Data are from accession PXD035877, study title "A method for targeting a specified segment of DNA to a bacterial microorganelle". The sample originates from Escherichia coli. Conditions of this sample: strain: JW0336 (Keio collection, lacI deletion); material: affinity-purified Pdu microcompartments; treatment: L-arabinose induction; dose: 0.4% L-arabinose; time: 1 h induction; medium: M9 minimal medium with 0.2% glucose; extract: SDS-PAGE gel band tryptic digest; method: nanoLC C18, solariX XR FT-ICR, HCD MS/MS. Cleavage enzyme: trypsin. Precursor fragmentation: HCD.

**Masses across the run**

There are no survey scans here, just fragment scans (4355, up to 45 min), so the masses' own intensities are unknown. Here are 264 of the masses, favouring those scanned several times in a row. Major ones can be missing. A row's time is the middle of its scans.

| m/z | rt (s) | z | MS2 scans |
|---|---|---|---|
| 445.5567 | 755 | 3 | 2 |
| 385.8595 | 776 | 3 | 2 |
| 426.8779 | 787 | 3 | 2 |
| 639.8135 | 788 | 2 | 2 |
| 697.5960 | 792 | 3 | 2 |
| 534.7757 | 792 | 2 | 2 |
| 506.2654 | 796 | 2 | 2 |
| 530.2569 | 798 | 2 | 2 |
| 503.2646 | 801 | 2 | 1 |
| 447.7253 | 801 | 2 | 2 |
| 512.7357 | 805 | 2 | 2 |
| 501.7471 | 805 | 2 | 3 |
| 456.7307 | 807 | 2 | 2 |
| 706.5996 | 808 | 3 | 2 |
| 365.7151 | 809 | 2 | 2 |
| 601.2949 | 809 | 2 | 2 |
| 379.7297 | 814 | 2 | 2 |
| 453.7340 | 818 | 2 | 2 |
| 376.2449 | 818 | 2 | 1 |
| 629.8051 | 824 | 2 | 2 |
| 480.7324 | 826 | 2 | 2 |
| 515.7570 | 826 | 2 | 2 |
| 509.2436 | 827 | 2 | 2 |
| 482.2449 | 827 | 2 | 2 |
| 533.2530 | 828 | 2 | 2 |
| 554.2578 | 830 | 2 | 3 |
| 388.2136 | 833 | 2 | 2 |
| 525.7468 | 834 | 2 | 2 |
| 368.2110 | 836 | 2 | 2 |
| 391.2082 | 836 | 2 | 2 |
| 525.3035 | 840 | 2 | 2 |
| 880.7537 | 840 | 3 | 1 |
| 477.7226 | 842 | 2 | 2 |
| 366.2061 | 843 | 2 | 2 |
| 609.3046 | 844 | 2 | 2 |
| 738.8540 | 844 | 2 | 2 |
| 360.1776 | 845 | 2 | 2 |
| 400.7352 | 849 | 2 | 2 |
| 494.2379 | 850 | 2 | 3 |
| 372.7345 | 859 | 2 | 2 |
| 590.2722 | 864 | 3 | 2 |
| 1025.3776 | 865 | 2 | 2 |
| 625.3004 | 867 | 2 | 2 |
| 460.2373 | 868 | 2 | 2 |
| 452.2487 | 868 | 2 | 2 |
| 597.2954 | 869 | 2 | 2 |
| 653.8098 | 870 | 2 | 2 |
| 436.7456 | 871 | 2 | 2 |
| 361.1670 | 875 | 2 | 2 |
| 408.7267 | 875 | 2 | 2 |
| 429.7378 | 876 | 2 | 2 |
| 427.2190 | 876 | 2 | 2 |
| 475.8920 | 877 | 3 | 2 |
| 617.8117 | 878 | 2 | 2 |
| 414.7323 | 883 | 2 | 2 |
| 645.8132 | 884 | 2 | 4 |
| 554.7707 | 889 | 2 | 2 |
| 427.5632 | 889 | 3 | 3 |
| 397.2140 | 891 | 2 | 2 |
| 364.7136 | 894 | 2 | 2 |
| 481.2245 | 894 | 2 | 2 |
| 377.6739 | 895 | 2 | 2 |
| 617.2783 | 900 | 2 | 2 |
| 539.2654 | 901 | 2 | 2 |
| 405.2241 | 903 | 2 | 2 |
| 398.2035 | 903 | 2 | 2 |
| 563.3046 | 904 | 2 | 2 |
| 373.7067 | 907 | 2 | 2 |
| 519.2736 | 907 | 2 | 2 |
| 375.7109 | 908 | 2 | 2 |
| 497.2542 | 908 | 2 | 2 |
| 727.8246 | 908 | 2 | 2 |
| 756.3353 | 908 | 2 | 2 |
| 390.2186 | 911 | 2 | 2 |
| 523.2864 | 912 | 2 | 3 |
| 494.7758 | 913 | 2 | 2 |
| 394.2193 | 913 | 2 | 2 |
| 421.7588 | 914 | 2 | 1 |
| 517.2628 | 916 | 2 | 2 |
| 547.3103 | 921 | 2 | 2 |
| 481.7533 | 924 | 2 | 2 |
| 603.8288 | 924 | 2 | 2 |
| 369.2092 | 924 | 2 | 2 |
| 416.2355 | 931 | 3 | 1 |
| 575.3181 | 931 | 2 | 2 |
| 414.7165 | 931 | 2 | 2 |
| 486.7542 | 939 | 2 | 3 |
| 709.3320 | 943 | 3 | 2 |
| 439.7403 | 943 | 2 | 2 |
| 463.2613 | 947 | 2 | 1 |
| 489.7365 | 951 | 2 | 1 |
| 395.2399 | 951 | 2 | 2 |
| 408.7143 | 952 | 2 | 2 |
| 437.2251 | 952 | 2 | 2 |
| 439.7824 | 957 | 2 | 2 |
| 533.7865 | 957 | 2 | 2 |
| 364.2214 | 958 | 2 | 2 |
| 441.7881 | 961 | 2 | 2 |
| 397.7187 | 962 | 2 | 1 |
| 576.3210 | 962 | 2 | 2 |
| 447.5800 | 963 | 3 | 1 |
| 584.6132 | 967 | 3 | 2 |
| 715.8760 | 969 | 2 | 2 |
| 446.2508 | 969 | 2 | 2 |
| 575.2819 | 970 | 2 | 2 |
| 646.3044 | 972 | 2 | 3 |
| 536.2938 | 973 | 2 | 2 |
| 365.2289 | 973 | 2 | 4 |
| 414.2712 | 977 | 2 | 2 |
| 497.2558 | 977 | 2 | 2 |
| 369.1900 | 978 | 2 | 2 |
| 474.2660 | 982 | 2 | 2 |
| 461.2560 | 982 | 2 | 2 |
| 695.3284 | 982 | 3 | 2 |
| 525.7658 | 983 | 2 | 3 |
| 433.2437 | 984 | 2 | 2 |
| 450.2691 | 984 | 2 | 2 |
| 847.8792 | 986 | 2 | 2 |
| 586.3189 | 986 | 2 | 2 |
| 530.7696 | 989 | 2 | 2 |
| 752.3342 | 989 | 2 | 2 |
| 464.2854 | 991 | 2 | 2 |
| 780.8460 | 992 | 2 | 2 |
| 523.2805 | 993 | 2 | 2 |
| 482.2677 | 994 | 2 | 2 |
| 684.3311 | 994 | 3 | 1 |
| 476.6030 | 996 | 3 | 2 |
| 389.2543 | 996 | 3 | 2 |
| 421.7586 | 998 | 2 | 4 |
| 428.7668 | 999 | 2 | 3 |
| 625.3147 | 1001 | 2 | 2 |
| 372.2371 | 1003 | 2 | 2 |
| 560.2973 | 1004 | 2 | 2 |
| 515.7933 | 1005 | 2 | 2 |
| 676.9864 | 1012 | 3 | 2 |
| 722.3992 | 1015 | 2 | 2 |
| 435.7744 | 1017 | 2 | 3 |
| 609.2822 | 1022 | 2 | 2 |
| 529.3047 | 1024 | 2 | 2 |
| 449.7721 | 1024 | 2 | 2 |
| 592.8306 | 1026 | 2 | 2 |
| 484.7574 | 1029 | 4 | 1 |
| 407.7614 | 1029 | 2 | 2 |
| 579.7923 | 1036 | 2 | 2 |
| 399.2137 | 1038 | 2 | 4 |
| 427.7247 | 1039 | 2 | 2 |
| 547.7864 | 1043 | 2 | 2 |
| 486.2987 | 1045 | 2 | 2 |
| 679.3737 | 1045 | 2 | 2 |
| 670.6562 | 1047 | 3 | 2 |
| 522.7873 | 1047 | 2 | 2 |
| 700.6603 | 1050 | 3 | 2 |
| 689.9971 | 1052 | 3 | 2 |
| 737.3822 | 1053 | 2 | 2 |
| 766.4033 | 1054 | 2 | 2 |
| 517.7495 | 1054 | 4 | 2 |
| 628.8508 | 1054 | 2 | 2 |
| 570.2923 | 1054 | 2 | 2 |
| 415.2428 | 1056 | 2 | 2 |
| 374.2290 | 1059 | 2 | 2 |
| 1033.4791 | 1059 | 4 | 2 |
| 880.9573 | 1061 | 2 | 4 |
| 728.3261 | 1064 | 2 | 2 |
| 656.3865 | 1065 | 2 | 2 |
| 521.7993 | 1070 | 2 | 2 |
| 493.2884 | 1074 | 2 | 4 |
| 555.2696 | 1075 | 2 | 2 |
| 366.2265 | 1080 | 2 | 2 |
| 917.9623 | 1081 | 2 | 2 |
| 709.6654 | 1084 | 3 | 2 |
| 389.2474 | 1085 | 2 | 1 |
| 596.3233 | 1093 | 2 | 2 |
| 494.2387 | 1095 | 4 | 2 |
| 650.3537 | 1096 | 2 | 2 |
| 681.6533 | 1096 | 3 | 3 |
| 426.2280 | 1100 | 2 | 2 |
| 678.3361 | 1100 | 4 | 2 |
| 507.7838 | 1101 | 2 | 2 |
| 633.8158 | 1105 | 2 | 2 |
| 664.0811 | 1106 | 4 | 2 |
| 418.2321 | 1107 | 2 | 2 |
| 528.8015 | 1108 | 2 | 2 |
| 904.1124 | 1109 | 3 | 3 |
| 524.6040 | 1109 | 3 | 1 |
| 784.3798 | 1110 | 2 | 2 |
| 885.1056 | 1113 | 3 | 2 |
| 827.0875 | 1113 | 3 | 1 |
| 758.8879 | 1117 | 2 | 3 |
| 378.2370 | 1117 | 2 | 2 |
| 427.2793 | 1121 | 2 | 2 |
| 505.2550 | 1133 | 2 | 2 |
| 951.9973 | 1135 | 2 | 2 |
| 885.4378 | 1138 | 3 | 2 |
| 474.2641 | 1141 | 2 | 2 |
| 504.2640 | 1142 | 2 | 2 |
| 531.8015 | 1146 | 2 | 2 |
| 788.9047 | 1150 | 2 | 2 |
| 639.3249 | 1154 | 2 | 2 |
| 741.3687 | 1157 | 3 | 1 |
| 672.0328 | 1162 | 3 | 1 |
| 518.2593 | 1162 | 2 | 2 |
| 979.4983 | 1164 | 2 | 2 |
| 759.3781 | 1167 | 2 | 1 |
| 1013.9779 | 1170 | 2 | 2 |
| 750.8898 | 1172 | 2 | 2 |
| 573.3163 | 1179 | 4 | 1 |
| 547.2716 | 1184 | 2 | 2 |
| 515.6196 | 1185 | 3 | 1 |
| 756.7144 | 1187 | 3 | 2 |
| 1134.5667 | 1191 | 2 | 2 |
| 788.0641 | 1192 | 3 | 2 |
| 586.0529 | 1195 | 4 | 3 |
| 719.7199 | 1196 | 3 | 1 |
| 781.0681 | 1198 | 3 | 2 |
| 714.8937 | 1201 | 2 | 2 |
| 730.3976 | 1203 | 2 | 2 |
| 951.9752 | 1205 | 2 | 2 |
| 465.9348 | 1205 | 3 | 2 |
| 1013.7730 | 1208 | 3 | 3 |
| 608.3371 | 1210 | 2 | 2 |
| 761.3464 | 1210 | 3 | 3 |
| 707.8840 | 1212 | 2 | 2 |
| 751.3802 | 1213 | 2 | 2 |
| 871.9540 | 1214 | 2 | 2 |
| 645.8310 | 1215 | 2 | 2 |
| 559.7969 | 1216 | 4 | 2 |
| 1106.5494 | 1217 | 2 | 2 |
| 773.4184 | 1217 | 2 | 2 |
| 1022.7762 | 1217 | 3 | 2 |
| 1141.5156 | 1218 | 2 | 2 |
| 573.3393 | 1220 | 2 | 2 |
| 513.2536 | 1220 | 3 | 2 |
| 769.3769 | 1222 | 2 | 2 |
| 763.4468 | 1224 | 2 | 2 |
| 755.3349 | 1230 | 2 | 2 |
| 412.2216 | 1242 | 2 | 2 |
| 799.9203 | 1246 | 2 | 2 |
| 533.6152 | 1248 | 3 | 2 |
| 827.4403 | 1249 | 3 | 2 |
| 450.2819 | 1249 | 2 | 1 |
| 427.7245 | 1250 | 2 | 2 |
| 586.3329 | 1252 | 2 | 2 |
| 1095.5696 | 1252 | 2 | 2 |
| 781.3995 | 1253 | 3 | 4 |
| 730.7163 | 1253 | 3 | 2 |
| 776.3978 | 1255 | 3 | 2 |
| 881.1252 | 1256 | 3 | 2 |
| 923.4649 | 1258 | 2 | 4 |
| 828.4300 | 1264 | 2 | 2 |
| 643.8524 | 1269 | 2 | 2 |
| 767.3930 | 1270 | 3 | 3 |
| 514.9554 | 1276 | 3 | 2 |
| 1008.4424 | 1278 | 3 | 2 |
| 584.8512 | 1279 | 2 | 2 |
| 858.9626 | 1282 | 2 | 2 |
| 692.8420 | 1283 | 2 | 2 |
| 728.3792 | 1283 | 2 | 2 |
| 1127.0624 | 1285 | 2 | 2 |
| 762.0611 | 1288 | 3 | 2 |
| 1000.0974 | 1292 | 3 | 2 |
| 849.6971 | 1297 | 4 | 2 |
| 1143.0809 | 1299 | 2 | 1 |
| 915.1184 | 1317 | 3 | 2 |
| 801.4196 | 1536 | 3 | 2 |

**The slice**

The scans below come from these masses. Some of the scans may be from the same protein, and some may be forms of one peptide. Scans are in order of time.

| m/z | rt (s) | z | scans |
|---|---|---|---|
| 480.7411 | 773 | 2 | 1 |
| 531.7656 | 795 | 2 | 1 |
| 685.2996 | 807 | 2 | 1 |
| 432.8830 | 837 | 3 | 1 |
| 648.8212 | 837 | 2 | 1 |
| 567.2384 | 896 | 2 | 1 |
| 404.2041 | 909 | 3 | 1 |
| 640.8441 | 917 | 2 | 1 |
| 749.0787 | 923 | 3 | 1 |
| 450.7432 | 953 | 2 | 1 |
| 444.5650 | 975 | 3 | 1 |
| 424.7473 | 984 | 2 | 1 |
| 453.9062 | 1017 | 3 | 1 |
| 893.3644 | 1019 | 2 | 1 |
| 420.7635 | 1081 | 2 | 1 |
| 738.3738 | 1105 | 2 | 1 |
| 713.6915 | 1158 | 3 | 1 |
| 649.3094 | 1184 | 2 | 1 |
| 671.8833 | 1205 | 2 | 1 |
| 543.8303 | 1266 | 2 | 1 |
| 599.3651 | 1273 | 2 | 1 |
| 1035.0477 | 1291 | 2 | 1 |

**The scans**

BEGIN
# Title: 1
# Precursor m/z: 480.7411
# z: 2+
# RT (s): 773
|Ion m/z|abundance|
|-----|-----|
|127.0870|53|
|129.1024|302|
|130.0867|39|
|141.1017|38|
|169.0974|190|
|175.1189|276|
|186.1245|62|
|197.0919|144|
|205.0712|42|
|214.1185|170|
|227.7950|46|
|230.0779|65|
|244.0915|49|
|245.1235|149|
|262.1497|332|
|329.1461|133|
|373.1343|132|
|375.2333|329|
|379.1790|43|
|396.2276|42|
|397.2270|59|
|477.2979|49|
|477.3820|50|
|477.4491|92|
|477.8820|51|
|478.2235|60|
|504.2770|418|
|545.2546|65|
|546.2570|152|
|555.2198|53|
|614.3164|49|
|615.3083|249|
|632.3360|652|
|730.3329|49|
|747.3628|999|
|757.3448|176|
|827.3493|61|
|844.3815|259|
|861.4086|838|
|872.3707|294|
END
Sequences that fit:
1. VNDQEISR (high)
Peaks accounted for: y1 (175.1189), a2 (186.1245), b2-NH3 (197.0919), b2 (214.1185), internal ND (230.0779), internal DQ (244.0915), y2-NH3 (245.1235), y2 (262.1497), b3 (329.1461), internal DQE (373.1343), y3 (375.2333), y4 (504.2770), y5-NH3 (615.3083), y5 (632.3360), y6-NH3 (730.3329), y6 (747.3628), y7-NH3 (844.3815), y7 (861.4086)

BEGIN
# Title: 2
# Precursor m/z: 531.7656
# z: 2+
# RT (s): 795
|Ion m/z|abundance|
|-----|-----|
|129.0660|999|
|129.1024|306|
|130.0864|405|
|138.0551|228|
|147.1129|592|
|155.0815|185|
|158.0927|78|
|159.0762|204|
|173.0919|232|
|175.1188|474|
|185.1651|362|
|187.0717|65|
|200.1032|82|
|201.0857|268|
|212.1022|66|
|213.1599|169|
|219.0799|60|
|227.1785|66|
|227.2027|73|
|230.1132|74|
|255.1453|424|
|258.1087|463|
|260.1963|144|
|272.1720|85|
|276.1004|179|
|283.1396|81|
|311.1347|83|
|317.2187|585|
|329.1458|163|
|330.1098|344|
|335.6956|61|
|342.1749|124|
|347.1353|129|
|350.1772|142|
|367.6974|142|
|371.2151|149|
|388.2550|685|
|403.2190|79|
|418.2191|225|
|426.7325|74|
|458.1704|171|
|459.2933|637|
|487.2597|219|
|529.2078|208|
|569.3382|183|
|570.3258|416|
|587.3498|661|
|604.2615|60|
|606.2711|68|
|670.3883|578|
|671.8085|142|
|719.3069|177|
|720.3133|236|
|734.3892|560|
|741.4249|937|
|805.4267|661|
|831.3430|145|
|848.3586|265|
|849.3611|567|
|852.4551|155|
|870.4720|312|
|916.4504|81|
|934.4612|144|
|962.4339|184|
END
Sequences that fit:
1. GAEAM[+15.9949]QAAGLK (high)
Peaks accounted for: b2 (129.0660), y1-H2O (129.1024), y1-NH3 (130.0864), y1 (147.1129), internal AE-CO (173.0919), internal QA (200.1032), internal AE (201.0857), internal AM[+15.9949] (219.0799), a3 (230.1132), b3 (258.1087), y2 (260.1963), internal M[+15.9949]Q (276.1004), b4-H2O (311.1347), y3 (317.2187), b4 (329.1458), y7-CH4SO^2+ (335.6956), y7^2+ (367.6974), y8-CH4SO^2+ (371.2151), y4 (388.2550), y8^2+ (403.2190), b5-H2O (458.1704), y5 (459.2933), y6-NH3 (570.3258), y6 (587.3498), y7-CH4SO (670.3883), y7 (734.3892), y8-CH4SO (741.4249), y8 (805.4267), y9-CH4SO (870.4720), y9-H2O (916.4504), y9 (934.4612)

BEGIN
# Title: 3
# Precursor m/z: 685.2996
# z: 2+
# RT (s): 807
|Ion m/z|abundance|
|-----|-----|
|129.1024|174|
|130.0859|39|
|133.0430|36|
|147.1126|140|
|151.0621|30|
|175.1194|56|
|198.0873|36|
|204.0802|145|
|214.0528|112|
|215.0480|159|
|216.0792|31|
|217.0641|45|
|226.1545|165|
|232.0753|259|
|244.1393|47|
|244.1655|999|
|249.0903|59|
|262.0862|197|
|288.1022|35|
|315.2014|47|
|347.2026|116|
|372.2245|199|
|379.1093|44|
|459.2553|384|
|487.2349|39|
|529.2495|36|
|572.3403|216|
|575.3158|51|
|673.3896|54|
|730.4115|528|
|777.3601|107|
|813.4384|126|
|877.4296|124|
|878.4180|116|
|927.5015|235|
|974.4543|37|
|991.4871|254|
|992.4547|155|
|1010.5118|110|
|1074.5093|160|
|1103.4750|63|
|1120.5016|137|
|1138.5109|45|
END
Sequences that fit:
1. AC[+57.0215]M[+15.9949]NM[+15.9949]GTLSGAPK (high)
Peaks accounted for: y1-H2O (129.1024), y1-NH3 (130.0859), immonium C(cam) (133.0430), y1 (147.1126), a2 (204.0802), y2-H2O (226.1545), b2 (232.0753), y2 (244.1655), internal M[+15.9949]N (262.0862), y3 (315.2014), y4 (372.2245), b3 (379.1093), y5 (459.2553), y6 (572.3403), y7 (673.3896), y8 (730.4115), y10-NH3 (974.4543), y10 (991.4871), y11-H2O (1120.5016), y11 (1138.5109)

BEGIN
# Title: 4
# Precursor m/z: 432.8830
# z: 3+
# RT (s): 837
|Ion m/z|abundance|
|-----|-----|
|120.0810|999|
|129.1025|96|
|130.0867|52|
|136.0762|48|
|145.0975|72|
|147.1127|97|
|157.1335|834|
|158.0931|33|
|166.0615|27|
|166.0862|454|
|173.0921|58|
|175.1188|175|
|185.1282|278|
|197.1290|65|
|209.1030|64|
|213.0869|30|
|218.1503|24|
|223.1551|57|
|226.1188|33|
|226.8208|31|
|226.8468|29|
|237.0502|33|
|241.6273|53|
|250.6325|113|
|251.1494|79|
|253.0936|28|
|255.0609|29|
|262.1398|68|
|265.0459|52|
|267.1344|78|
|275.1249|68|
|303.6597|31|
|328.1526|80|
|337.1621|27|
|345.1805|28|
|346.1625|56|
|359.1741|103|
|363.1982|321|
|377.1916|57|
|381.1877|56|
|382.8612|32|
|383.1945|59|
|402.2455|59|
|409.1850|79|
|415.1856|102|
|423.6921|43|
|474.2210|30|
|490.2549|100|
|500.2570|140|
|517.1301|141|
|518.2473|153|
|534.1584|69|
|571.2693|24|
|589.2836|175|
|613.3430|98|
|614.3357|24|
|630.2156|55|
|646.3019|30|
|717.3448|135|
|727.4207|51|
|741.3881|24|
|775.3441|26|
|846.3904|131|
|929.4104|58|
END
Sequences that fit:
1. AIATAHHAQETF (fairly high)
Peaks accounted for: immonium F (120.0810), a2 (157.1335), y1 (166.0862), b2 (185.1282), y2 (267.1344), internal HAQ (337.1621), internal AHH (346.1625), internal ATAH (381.1877), internal HHAQ (474.2210)

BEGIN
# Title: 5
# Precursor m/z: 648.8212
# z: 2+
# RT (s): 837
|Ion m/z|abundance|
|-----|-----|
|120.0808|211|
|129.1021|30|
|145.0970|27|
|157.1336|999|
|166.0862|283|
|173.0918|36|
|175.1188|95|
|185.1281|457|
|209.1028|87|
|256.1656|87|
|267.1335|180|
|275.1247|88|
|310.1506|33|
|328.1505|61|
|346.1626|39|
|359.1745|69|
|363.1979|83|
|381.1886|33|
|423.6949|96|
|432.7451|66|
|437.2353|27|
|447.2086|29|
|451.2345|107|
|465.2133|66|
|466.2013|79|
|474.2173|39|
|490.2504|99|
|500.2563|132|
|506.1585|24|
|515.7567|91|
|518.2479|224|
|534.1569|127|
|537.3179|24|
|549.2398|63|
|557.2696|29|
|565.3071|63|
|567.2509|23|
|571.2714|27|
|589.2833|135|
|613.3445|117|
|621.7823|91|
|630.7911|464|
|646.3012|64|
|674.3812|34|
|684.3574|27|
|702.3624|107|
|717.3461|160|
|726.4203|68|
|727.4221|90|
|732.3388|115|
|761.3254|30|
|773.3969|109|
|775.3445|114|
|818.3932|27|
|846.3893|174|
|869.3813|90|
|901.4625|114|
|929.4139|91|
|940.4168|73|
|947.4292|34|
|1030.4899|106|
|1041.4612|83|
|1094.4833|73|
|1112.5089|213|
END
The same neutral mass as scan 4, at another charge and at about the same time. The peaks in common include scan 4's b2, y1 and y2.
Sequences that fit:
1. AIATAHHAQETF (high)
Peaks accounted for: immonium F (120.0808), internal AT-CO (145.0970), a2 (157.1336), y1 (166.0862), internal AT (173.0918), b2 (185.1281), internal AH (209.1028), b3 (256.1656), y2 (267.1335), internal HH (275.1247), internal TAH (310.1506), internal AHH (346.1626), internal ATAH (381.1886), internal TAHH (447.2086), b9^2+ (451.2345), internal HAQE (466.2013), internal HHAQ (474.2173), b10^2+ (515.7567), b11-H2O^2+ (557.2696), b6 (565.3071), b7-H2O (684.3574), b7 (702.3624), y6 (732.3388), b8 (773.3969), y7 (869.3813), b9 (901.4625), y8 (940.4168), b10 (1030.4899), y9 (1041.4612), y10-H2O (1094.4833), y10 (1112.5089)

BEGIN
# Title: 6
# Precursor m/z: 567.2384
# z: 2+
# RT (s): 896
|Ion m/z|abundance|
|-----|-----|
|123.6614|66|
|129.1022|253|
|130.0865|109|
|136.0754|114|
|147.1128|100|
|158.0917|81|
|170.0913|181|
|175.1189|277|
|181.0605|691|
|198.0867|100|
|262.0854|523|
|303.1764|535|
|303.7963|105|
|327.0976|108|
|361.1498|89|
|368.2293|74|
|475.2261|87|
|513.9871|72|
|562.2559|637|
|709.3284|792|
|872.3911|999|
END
Sequences that fit:
1. NM[+15.9949]YFSGDGAR (high)
Peaks accounted for: immonium Y (136.0754), y1-NH3 (158.0917), y1 (175.1189), b2-CH4SO (198.0867), b2 (262.0854), y3 (303.1764), b3-CH4SO (361.1498), y5 (475.2261), y6 (562.2559), y7 (709.3284), y8 (872.3911)

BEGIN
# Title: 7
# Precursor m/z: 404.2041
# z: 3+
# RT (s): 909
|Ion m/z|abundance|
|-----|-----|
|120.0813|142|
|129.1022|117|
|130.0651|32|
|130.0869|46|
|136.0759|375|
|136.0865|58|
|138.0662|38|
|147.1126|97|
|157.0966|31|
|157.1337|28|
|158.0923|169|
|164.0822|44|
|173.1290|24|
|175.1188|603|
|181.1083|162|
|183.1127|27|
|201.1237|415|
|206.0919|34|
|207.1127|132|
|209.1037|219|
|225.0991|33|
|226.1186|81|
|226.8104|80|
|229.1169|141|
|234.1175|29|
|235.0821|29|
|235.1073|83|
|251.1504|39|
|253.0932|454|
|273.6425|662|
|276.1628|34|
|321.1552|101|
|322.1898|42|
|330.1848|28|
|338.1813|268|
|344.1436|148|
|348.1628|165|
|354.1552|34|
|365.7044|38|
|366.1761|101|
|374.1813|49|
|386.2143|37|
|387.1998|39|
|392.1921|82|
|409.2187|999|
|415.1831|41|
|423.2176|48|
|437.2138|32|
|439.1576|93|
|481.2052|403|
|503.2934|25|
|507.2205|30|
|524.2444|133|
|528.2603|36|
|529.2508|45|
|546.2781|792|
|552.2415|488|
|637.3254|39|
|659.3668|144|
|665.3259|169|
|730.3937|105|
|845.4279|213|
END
Sequences that fit:
1. HDLDALHAYR (high)
Peaks accounted for: immonium Y (136.0759), y1-NH3 (158.0923), y1 (175.1188), internal HA-CO (181.1083), internal DL-CO (201.1237), internal AY-CO (207.1127), internal HA (209.1037), a2 (225.0991), internal DL (229.1169), b2-H2O (235.0821), internal AY (235.1073), internal LH (251.1504), b2 (253.0932), y4^2+ (273.6425), y2-NH3 (321.1552), internal ALH (322.1898), y5^2+ (330.1848), y2 (338.1813), internal DLD (344.1436), b3-H2O (348.1628), y6^2+ (365.7044), b3 (366.1761), y3-NH3 (392.1921), y3 (409.2187), internal DLDA (415.1831), y7^2+ (423.2176), b8^2+ (437.2138), b4 (481.2052), a5 (524.2444), y4-NH3 (529.2508), y4 (546.2781), b5 (552.2415), y5 (659.3668), b6 (665.3259), y6 (730.3937), y7 (845.4279)

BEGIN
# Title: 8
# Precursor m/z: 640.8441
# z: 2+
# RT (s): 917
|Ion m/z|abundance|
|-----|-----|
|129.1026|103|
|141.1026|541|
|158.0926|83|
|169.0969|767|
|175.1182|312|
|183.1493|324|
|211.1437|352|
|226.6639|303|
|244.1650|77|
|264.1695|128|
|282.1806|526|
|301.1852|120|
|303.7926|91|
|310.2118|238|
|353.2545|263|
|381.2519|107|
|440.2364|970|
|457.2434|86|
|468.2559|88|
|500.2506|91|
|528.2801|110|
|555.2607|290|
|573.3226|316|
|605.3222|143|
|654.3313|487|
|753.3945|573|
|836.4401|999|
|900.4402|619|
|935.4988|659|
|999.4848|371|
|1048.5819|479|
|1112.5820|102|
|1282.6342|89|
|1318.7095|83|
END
Sequences that fit:
1. APLVM[+15.9949]VVDHQR (high)
Peaks accounted for: a2 (141.1026), y1-NH3 (158.0926), b2 (169.0969), y1 (175.1182), internal PL-CO (183.1493), internal PL (211.1437), b3-H2O (264.1695), b3 (282.1806), internal PLV (310.2118), a4 (353.2545), b4 (381.2519), y3 (440.2364), internal PLVM[+15.9949] (457.2434), y8-CH4SO^2+ (468.2559), y8^2+ (500.2506), b5 (528.2801), y4 (555.2607), y10-CH4SO^2+ (573.3226), y10^2+ (605.3222), y5 (654.3313), y6 (753.3945), y7-CH4SO (836.4401), y7 (900.4402), y8-CH4SO (935.4988), y8 (999.4848), y9-CH4SO (1048.5819), y9 (1112.5820)

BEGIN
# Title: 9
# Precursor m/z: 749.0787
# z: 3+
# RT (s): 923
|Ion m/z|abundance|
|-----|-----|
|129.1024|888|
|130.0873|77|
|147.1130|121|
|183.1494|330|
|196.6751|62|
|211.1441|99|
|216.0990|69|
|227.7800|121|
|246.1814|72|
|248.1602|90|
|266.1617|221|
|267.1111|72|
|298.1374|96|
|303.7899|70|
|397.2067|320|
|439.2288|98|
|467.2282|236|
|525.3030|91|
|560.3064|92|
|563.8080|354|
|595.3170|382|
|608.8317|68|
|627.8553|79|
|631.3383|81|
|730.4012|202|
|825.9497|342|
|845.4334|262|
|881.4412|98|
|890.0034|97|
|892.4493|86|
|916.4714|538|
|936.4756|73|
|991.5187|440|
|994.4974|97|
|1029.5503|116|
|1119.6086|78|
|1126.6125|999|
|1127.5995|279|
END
Sequences that fit:
1. ISEHKPEAVKPLADVQEQVK (high)
Peaks accounted for: y1-H2O (129.1024), y1-NH3 (130.0873), y1 (147.1130), internal PL-CO (183.1494), internal PL (211.1441), y2 (246.1814), internal HK (266.1617), internal PEA (298.1374), internal PEAV (397.2067), a4 (439.2288), b4 (467.2282), internal PEAVK (525.3030), b10^2+ (560.3064), y10^2+ (563.8080), b5 (595.3170), b11^2+ (608.8317), y11^2+ (627.8553), y5 (631.3383), y6 (730.4012), y15^2+ (825.9497), y7 (845.4334), y16^2+ (890.0034), b8 (892.4493), y8 (916.4714), b9 (991.5187), y9 (1029.5503), b10 (1119.6086), y10 (1126.6125)

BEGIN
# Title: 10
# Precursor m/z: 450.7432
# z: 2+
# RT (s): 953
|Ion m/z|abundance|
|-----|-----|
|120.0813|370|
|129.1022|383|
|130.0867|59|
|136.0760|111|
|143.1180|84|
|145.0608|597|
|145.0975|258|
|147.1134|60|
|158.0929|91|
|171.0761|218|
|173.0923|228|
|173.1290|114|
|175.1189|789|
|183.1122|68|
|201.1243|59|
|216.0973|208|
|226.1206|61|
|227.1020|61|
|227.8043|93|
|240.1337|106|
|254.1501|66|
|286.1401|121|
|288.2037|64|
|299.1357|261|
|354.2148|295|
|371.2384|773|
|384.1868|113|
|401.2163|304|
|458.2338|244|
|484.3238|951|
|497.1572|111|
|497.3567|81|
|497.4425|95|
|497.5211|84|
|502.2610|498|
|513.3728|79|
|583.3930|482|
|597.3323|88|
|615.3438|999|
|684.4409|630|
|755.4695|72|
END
Sequences that fit:
1. DGIITPER (fairly high)
Peaks accounted for: a2 (145.0608), y1-NH3 (158.0929), y1 (175.1189), b3 (286.1401), y3-NH3 (384.1868), y3 (401.2163), y4 (502.2610), b6 (597.3323), y5 (615.3438)

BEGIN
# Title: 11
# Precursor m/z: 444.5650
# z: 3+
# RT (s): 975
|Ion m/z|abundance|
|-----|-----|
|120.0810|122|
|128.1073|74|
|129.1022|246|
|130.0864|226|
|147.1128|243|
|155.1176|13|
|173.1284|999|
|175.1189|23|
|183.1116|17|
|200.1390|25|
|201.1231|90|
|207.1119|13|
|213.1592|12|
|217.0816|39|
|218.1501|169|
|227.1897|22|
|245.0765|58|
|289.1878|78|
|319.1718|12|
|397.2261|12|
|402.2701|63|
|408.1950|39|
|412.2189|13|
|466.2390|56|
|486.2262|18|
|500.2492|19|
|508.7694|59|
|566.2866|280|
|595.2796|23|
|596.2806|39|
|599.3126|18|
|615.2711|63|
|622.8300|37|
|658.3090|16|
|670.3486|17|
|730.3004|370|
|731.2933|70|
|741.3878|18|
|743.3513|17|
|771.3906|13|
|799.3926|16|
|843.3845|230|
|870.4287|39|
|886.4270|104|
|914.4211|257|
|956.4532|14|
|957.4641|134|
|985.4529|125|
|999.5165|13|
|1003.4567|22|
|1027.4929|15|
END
Sequences that fit:
1. SLDEVRDDIAAK (high)
Peaks accounted for: y1-H2O (129.1022), y1-NH3 (130.0864), y1 (147.1128), a2 (173.1284), b2-H2O (183.1116), y2-H2O (200.1390), b2 (201.1231), internal DE-CO (217.0816), y2 (218.1501), internal DE (245.0765), y3 (289.1878), y4 (402.2701), b7^2+ (408.1950), internal DEVR (500.2492), y9^2+ (508.7694), y10^2+ (566.2866), y11^2+ (622.8300), y7-NH3 (771.3906), y9-NH3 (999.5165)

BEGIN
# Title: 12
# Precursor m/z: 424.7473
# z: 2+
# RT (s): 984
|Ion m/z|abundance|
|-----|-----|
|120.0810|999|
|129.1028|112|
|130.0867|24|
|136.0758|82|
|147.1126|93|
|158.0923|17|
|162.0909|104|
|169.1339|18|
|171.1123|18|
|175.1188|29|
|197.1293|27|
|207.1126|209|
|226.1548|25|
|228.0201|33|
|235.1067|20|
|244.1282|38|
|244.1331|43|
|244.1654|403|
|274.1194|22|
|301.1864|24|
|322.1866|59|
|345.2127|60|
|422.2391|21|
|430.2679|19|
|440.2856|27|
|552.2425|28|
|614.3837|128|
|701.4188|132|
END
Sequences that fit:
1. FSGVLTPK (high)
Peaks accounted for: immonium F (120.0810), y1-H2O (129.1028), y1-NH3 (130.0867), y1 (147.1126), a2 (207.1126), y2-H2O (226.1548), b2 (235.1067), internal SGV (244.1282), y2 (244.1654), b3-H2O (274.1194), y3 (345.2127), y4-H2O (440.2856), y6 (614.3837), y7 (701.4188)

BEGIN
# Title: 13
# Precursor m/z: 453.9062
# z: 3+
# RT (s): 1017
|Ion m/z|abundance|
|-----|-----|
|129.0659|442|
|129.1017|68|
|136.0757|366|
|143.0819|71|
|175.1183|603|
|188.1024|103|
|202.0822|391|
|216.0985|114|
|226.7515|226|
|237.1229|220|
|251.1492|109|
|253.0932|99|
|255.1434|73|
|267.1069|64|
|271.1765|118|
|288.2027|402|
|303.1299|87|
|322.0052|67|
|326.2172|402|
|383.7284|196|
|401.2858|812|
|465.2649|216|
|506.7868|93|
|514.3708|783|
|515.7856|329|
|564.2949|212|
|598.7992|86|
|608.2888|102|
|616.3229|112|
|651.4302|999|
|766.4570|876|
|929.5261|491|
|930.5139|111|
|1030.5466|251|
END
Sequences that fit:
1. GASNTYDHLIIR (high)
Peaks accounted for: b2 (129.0659), immonium Y (136.0757), y1 (175.1183), a3 (188.1024), internal SN (202.0822), b3 (216.0985), internal HL (251.1492), internal DH (253.0932), y2-NH3 (271.1765), y2 (288.2027), internal SNT (303.1299), y5^2+ (326.2172), y6^2+ (383.7284), y3 (401.2858), y7^2+ (465.2649), y8-H2O^2+ (506.7868), y4 (514.3708), y8^2+ (515.7856), y9-NH3^2+ (564.2949), y10^2+ (616.3229), y5 (651.4302), y6 (766.4570), y7 (929.5261)

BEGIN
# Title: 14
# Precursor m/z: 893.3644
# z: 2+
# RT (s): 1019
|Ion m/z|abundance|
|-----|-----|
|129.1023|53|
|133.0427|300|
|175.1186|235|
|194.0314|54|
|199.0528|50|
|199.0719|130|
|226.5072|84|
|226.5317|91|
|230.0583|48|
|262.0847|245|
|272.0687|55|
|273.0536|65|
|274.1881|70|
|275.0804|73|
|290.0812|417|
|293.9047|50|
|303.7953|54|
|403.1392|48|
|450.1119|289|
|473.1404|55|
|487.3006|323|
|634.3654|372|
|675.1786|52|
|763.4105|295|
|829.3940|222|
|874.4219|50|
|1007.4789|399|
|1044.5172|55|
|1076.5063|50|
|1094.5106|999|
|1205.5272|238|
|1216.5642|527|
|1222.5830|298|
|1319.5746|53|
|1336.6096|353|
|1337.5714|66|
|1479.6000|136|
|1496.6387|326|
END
Sequences that fit:
1. C[+57.0215]EC[+57.0215]NQSDEEFGGVVR (high)
Peaks accounted for: a1 (133.0427), y1 (175.1186), a2 (262.0847), b2-H2O (272.0687), y2 (274.1881), internal C[+57.0215]N (275.0804), b2 (290.0812), internal C[+57.0215]NQ (403.1392), b3 (450.1119), y5 (487.3006), y6 (634.3654), b5-NH3 (675.1786), y7 (763.4105), y9 (1007.4789), y10-H2O (1076.5063), y10 (1094.5106), y11-NH3 (1205.5272), y11 (1222.5830), y12-NH3 (1319.5746), y12 (1336.6096), y13-NH3 (1479.6000), y13 (1496.6387)

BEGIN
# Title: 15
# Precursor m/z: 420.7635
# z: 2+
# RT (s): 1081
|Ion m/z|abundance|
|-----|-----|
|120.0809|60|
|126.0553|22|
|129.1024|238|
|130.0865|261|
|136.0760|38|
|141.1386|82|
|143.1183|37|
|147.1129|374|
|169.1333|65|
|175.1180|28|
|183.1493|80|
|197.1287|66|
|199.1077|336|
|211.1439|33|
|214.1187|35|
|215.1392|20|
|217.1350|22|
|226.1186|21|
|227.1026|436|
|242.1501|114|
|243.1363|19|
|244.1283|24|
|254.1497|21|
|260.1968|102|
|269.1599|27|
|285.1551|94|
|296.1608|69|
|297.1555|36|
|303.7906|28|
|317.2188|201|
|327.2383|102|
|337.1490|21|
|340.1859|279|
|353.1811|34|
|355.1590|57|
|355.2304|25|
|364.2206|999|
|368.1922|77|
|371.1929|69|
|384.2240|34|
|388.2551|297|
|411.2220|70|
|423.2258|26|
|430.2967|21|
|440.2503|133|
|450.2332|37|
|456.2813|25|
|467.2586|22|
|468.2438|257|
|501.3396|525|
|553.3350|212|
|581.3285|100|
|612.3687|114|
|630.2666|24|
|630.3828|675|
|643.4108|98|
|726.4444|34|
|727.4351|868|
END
Sequences that fit:
1. IPELAGIK (high)
Peaks accounted for: y1-H2O (129.1024), y1-NH3 (130.0865), y1 (147.1129), a2 (183.1493), internal PE-CO (199.1077), b2 (211.1439), internal EL-CO (215.1392), internal PE (227.1026), internal LAG (242.1501), internal EL (243.1363), y2 (260.1968), y3 (317.2188), b3 (340.1859), y7^2+ (364.2206), internal ELAG (371.1929), y4 (388.2551), internal PELA (411.2220), internal PELAG (468.2438), y5 (501.3396), a6 (553.3350), b6 (581.3285), y6-H2O (612.3687), y6 (630.3828), y7 (727.4351)

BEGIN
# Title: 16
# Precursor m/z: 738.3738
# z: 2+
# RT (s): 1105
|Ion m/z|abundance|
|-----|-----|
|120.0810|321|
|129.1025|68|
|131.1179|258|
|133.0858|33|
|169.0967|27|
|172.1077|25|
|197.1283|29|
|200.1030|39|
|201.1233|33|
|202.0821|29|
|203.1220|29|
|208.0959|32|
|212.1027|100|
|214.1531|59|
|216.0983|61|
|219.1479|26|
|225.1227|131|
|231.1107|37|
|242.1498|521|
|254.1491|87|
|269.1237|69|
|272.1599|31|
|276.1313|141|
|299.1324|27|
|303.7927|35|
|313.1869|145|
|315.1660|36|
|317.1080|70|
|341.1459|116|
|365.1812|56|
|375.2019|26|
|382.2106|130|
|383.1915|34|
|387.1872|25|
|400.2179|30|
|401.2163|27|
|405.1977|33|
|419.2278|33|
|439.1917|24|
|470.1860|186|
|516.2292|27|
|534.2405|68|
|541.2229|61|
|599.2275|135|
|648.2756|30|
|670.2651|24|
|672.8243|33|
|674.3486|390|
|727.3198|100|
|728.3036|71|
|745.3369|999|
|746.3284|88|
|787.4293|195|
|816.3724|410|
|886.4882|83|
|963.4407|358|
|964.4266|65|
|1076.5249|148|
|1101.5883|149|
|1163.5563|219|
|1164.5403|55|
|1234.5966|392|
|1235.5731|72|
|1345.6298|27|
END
Sequences that fit:
1. IQASLFAPNEEEK (high)
Peaks accounted for: immonium F (120.0810), y1-H2O (129.1025), internal AP (169.0967), internal QA-CO (172.1077), internal QA (200.1030), internal SL (201.1233), internal PN (212.1027), a2 (214.1531), b2-NH3 (225.1227), b2 (242.1498), internal ASL-H2O (254.1491), internal ASL (272.1599), b3 (313.1869), internal PNE (341.1459), b4-H2O (382.2106), b4-NH3 (383.1915), y3-H2O (387.1872), b4 (400.2179), y3 (405.1977), internal ASLF (419.2278), internal PNEE (470.1860), y4-H2O (516.2292), y4 (534.2405), internal PNEEE (599.2275), y12-H2O^2+ (672.8243), y6-H2O (727.3198), y6-NH3 (728.3036), y6 (745.3369), y7 (816.3724), y8 (963.4407), y9 (1076.5249), y10 (1163.5563), y11 (1234.5966), y12-NH3 (1345.6298)

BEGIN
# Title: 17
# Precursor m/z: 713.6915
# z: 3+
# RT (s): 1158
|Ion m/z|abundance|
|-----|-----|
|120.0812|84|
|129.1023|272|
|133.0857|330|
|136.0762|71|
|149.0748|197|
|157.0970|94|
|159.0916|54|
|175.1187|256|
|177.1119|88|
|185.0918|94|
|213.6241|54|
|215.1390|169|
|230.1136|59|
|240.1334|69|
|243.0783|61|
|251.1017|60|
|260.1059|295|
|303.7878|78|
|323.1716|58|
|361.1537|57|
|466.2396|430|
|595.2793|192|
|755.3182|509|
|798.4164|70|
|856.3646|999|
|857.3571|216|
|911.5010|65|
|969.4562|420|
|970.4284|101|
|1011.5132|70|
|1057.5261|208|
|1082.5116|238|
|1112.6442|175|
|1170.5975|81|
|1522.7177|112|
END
Sequences that fit:
1. MQTQKPTLELLTC[+57.0215]EGAYR (high)
Peaks accounted for: immonium Y (136.0762), y1 (175.1187), internal TL (215.1390), internal QT (230.1136), b2-NH3 (243.0783), b2 (260.1059), b3 (361.1537), y4 (466.2396), y5 (595.2793), y6 (755.3182), y7 (856.3646), y8 (969.4562), b9 (1057.5261), y9 (1082.5116), b10 (1170.5975)

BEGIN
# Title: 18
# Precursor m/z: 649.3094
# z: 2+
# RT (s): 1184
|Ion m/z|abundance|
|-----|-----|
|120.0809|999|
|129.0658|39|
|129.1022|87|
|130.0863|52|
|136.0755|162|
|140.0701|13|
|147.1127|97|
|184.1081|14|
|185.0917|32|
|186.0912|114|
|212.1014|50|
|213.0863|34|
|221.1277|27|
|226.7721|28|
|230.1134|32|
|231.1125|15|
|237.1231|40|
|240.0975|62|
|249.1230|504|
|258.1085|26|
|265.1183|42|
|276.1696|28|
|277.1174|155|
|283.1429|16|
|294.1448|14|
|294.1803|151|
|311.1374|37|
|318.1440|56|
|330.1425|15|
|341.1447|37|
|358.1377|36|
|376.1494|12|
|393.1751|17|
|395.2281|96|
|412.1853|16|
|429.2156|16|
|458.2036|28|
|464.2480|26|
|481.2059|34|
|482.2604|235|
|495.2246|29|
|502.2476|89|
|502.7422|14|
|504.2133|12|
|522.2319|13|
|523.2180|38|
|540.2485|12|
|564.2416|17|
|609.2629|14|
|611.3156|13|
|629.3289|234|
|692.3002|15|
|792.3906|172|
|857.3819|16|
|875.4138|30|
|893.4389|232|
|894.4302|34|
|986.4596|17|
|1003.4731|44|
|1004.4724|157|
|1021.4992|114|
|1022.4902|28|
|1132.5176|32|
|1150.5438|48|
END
Sequences that fit:
1. FEQTYFSTFK (high)
Peaks accounted for: immonium F (120.0809), y1-H2O (129.1022), y1-NH3 (130.0863), immonium Y (136.0755), y1 (147.1127), internal QT-H2O (212.1014), internal QT (230.1134), internal TY-CO (237.1231), internal EQ-H2O (240.0975), a2 (249.1230), internal EQ (258.1085), internal TY (265.1183), y2-H2O (276.1696), b2 (277.1174), internal YF-CO (283.1429), y2 (294.1803), internal YF (311.1374), internal QTY (393.1751), y3 (395.2281), internal TYF (412.1853), y4-H2O (464.2480), y4 (482.2604), y8-H2O^2+ (502.2476), y8-NH3^2+ (502.7422), internal QTYF (540.2485), y5-H2O (611.3156), y5 (629.3289), y6 (792.3906), y7 (893.4389), y8-NH3 (1004.4724), y8 (1021.4992), y9 (1150.5438)

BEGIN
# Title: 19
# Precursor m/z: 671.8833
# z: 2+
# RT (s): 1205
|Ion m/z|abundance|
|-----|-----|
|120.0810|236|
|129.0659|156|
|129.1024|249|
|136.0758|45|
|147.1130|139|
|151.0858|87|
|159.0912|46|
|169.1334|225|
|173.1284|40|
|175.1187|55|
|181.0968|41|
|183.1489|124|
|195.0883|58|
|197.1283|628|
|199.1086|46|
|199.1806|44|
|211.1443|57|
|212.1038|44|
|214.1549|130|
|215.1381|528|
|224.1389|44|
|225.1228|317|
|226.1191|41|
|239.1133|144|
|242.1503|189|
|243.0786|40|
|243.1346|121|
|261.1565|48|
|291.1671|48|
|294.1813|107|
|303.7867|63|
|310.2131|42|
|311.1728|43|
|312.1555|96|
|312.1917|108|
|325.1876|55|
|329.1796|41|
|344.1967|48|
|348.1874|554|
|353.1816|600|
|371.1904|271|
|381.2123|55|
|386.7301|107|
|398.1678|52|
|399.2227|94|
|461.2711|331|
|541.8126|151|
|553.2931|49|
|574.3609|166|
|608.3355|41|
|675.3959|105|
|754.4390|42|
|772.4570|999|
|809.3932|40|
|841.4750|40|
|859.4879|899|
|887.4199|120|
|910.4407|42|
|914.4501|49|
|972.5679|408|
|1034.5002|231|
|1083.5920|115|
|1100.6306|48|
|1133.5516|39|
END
Sequences that fit:
1. EIQLSPTLIGGSK (high)
Peaks accounted for: y1-H2O (129.1024), y1 (147.1130), internal PT-H2O (181.0968), internal PT (199.1086), internal IQ-CO (214.1549), a2 (215.1381), b2-H2O (225.1228), internal IQ (242.1503), b2 (243.1346), y3 (291.1671), internal PTL-H2O (294.1813), internal QLS-H2O (311.1728), internal PTL (312.1917), internal QLS (329.1796), y4 (348.1874), b3-H2O (353.1816), b3 (371.1904), y8^2+ (386.7301), internal LSPT (399.2227), y5 (461.2711), y11-H2O^2+ (541.8126), b5-H2O (553.2931), y6 (574.3609), y7 (675.3959), y8-H2O (754.4390), y8 (772.4570), y9-H2O (841.4750), y9 (859.4879), y10 (972.5679), y11-NH3 (1083.5920), y11 (1100.6306)

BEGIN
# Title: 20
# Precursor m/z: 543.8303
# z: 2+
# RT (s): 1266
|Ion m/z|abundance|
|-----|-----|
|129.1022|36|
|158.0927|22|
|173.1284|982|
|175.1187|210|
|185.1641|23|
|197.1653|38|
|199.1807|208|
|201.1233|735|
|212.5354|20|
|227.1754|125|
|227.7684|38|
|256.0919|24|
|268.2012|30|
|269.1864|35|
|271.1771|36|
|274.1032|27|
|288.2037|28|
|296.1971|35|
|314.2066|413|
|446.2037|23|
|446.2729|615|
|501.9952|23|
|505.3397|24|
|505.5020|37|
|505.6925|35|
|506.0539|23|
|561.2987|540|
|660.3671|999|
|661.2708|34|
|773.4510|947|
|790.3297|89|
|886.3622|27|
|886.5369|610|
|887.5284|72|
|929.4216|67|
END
Sequences that fit:
1. SLLLVDSALR (high)
Peaks accounted for: y1-NH3 (158.0927), a2 (173.1284), y1 (175.1187), internal LL-CO (199.1807), b2 (201.1233), internal LL (227.1754), internal DSA-H2O (256.0919), y2-NH3 (271.1771), internal DSA (274.1032), y2 (288.2037), b3-H2O (296.1971), b3 (314.2066), y4 (446.2729), y5 (561.2987), y6 (660.3671), y7 (773.4510), y8 (886.5369)

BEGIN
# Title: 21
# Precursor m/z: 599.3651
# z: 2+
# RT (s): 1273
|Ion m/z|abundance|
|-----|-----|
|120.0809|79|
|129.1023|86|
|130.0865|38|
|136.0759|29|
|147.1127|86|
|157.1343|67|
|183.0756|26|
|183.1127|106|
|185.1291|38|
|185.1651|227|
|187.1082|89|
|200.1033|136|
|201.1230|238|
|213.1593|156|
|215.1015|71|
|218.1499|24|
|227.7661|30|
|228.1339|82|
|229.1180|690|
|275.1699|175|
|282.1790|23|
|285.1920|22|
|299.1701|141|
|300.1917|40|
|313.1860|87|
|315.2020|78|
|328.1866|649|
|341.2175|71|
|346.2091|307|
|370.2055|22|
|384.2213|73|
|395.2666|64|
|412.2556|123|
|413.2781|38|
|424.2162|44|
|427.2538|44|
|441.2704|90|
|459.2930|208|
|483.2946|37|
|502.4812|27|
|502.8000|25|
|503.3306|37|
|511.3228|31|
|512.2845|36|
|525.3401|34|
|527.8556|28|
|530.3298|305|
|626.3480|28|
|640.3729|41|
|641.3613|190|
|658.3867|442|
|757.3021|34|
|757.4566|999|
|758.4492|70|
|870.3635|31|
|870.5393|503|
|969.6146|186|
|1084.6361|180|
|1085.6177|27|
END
Sequences that fit:
1. IDVIVQALAGAK (high)
Peaks accounted for: y1-H2O (129.1023), y1-NH3 (130.0865), y1 (147.1127), internal AL-CO (157.1343), internal AL (185.1291), internal VI-CO (185.1651), internal DV-CO (187.1082), internal QA (200.1033), a2 (201.1230), internal VI (213.1593), internal DV (215.1015), y2 (218.1499), internal VQ (228.1339), b2 (229.1180), y3 (275.1699), internal VQA (299.1701), a3 (300.1917), internal QAL (313.1860), b3 (328.1866), internal IVQ (341.2175), y4 (346.2091), internal QALA (384.2213), internal IVQA (412.2556), a4 (413.2781), internal DVIV (427.2538), b4 (441.2704), y5 (459.2930), y6 (530.3298), y7-NH3 (641.3613), y7 (658.3867), y8 (757.4566), y9 (870.5393), y10 (969.6146), y11 (1084.6361)

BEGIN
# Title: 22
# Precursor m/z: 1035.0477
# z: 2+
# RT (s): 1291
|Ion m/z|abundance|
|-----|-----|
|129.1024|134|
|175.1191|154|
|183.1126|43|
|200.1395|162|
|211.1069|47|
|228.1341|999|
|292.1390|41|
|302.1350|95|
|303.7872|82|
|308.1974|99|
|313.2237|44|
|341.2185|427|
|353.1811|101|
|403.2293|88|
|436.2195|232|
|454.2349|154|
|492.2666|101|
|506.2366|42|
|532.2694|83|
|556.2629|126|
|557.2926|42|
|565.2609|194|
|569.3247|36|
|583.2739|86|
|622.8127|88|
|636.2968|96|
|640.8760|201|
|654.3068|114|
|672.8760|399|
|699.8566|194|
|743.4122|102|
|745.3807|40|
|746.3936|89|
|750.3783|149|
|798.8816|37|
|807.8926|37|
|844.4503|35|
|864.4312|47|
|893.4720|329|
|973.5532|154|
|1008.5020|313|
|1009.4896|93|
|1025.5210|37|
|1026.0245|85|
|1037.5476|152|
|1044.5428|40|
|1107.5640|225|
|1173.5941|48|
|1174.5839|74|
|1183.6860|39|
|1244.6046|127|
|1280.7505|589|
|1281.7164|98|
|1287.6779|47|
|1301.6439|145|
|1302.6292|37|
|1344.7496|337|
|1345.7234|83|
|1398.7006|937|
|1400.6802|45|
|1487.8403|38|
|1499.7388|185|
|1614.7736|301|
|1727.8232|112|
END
Sequences that fit:
1. [-17.0265]-QQLTEAAPPLPVVSVPHM[+15.9949]R (fairly high)
Peaks accounted for: y1 (175.1191), internal TEA (302.1350), internal PPL (308.1974), b3 (353.1811), b4-H2O (436.2195), b4 (454.2349), y4-CH4SO (492.2666), y4 (556.2629), b5-H2O (565.2609), b5 (583.2739), b6-H2O (636.2968), y12-CH4SO^2+ (640.8760), b6 (654.3068), y12^2+ (672.8760), y9-CH4SO (973.5532), prec-H2O^2+ (1026.0245), y9 (1037.5476), y11-CH4SO (1183.6860), y12-CH4SO (1280.7505), y12 (1344.7496)
Likely also present: INIIDTPGHVDFTIEVER, 2+, precursor 1034.54. Ions: b2 (228.1341), b3 (341.2185), y3 (403.2293), y4 (532.2694), b5 (569.3247), y7 (893.4720), y8 (1008.5020), y9 (1107.5640), y11 (1301.6439), y12 (1398.7006), y13 (1499.7388), y14 (1614.7736)

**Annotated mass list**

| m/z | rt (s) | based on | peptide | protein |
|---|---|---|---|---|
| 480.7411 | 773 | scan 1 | VNDQEISR | ppiD |
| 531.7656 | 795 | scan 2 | GAEAM[+15.9949]QAAGLK | ppiD |
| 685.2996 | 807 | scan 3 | AC[+57.0215]M[+15.9949]NM[+15.9949]GTLSGAPK | trpE |
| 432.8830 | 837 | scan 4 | AIATAHHAQETF | trpE |
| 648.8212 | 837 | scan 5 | AIATAHHAQETF | trpE |
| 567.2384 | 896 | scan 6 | NM[+15.9949]YFSGDGAR | acs |
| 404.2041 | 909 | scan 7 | HDLDALHAYR | trpE |
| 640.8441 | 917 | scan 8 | APLVM[+15.9949]VVDHQR | nuoG |
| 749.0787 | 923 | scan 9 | ISEHKPEAVKPLADVQEQVK | ppiD |
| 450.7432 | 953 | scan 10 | DGIITPER | ppx |
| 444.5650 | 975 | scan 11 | SLDEVRDDIAAK | ppiD |
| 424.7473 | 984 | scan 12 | FSGVLTPK | thiC |
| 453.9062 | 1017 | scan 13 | GASNTYDHLIIR | fhuA |
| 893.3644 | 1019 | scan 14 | C[+57.0215]EC[+57.0215]NQSDEEFGGVVR | trpE |
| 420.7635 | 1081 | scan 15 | IPELAGIK | nuoG |
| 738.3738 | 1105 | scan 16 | IQASLFAPNEEEK | trpE |
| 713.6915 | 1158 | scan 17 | MQTQKPTLELLTC[+57.0215]EGAYR | trpE |
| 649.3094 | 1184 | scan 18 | FEQTYFSTFK | acs |
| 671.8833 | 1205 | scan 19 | EIQLSPTLIGGSK | thiC |
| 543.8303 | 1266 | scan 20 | SLLLVDSALR | trpE |
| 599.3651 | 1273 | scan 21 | IDVIVQALAGAK | nuoG |
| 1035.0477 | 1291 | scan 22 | [-17.0265]-QQLTEAAPPLPVVSVPHM[+15.9949]R | trpE |

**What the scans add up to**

- Scans 1, 2, 9 and 11: 4 peptides of Periplasmic chaperone PpiD (ppiD, P0ADY1). These scans cover residues 45-52, 363-374, 468-487 and 515-525 of its 623 residues.
- Scans 3, 4, 5, 7, 14, 16, 17, 20 and 22: 8 peptides of Anthranilate synthase component 1 (trpE, P00895). These scans cover residues 1-18, 51-60, 193-205, 217-250, 409-431 and 509-520 of its 520 residues.
- Scans 6 and 18: 2 peptides of Acetyl-coenzyme A synthetase (acs, P27550). These scans cover residues 484-503 of its 652 residues.
- Scans 8, 15 and 21: 3 peptides of NADH-quinone oxidoreductase subunit G (nuoG, P33602). These scans cover residues 483-494, 587-597 and 680-687 of its 908 residues.
- Scans 12 and 19: 2 peptides of Phosphomethylpyrimidine synthase (thiC, Q8X6X9). These scans cover residues 48-60 and 132-139 of its 631 residues.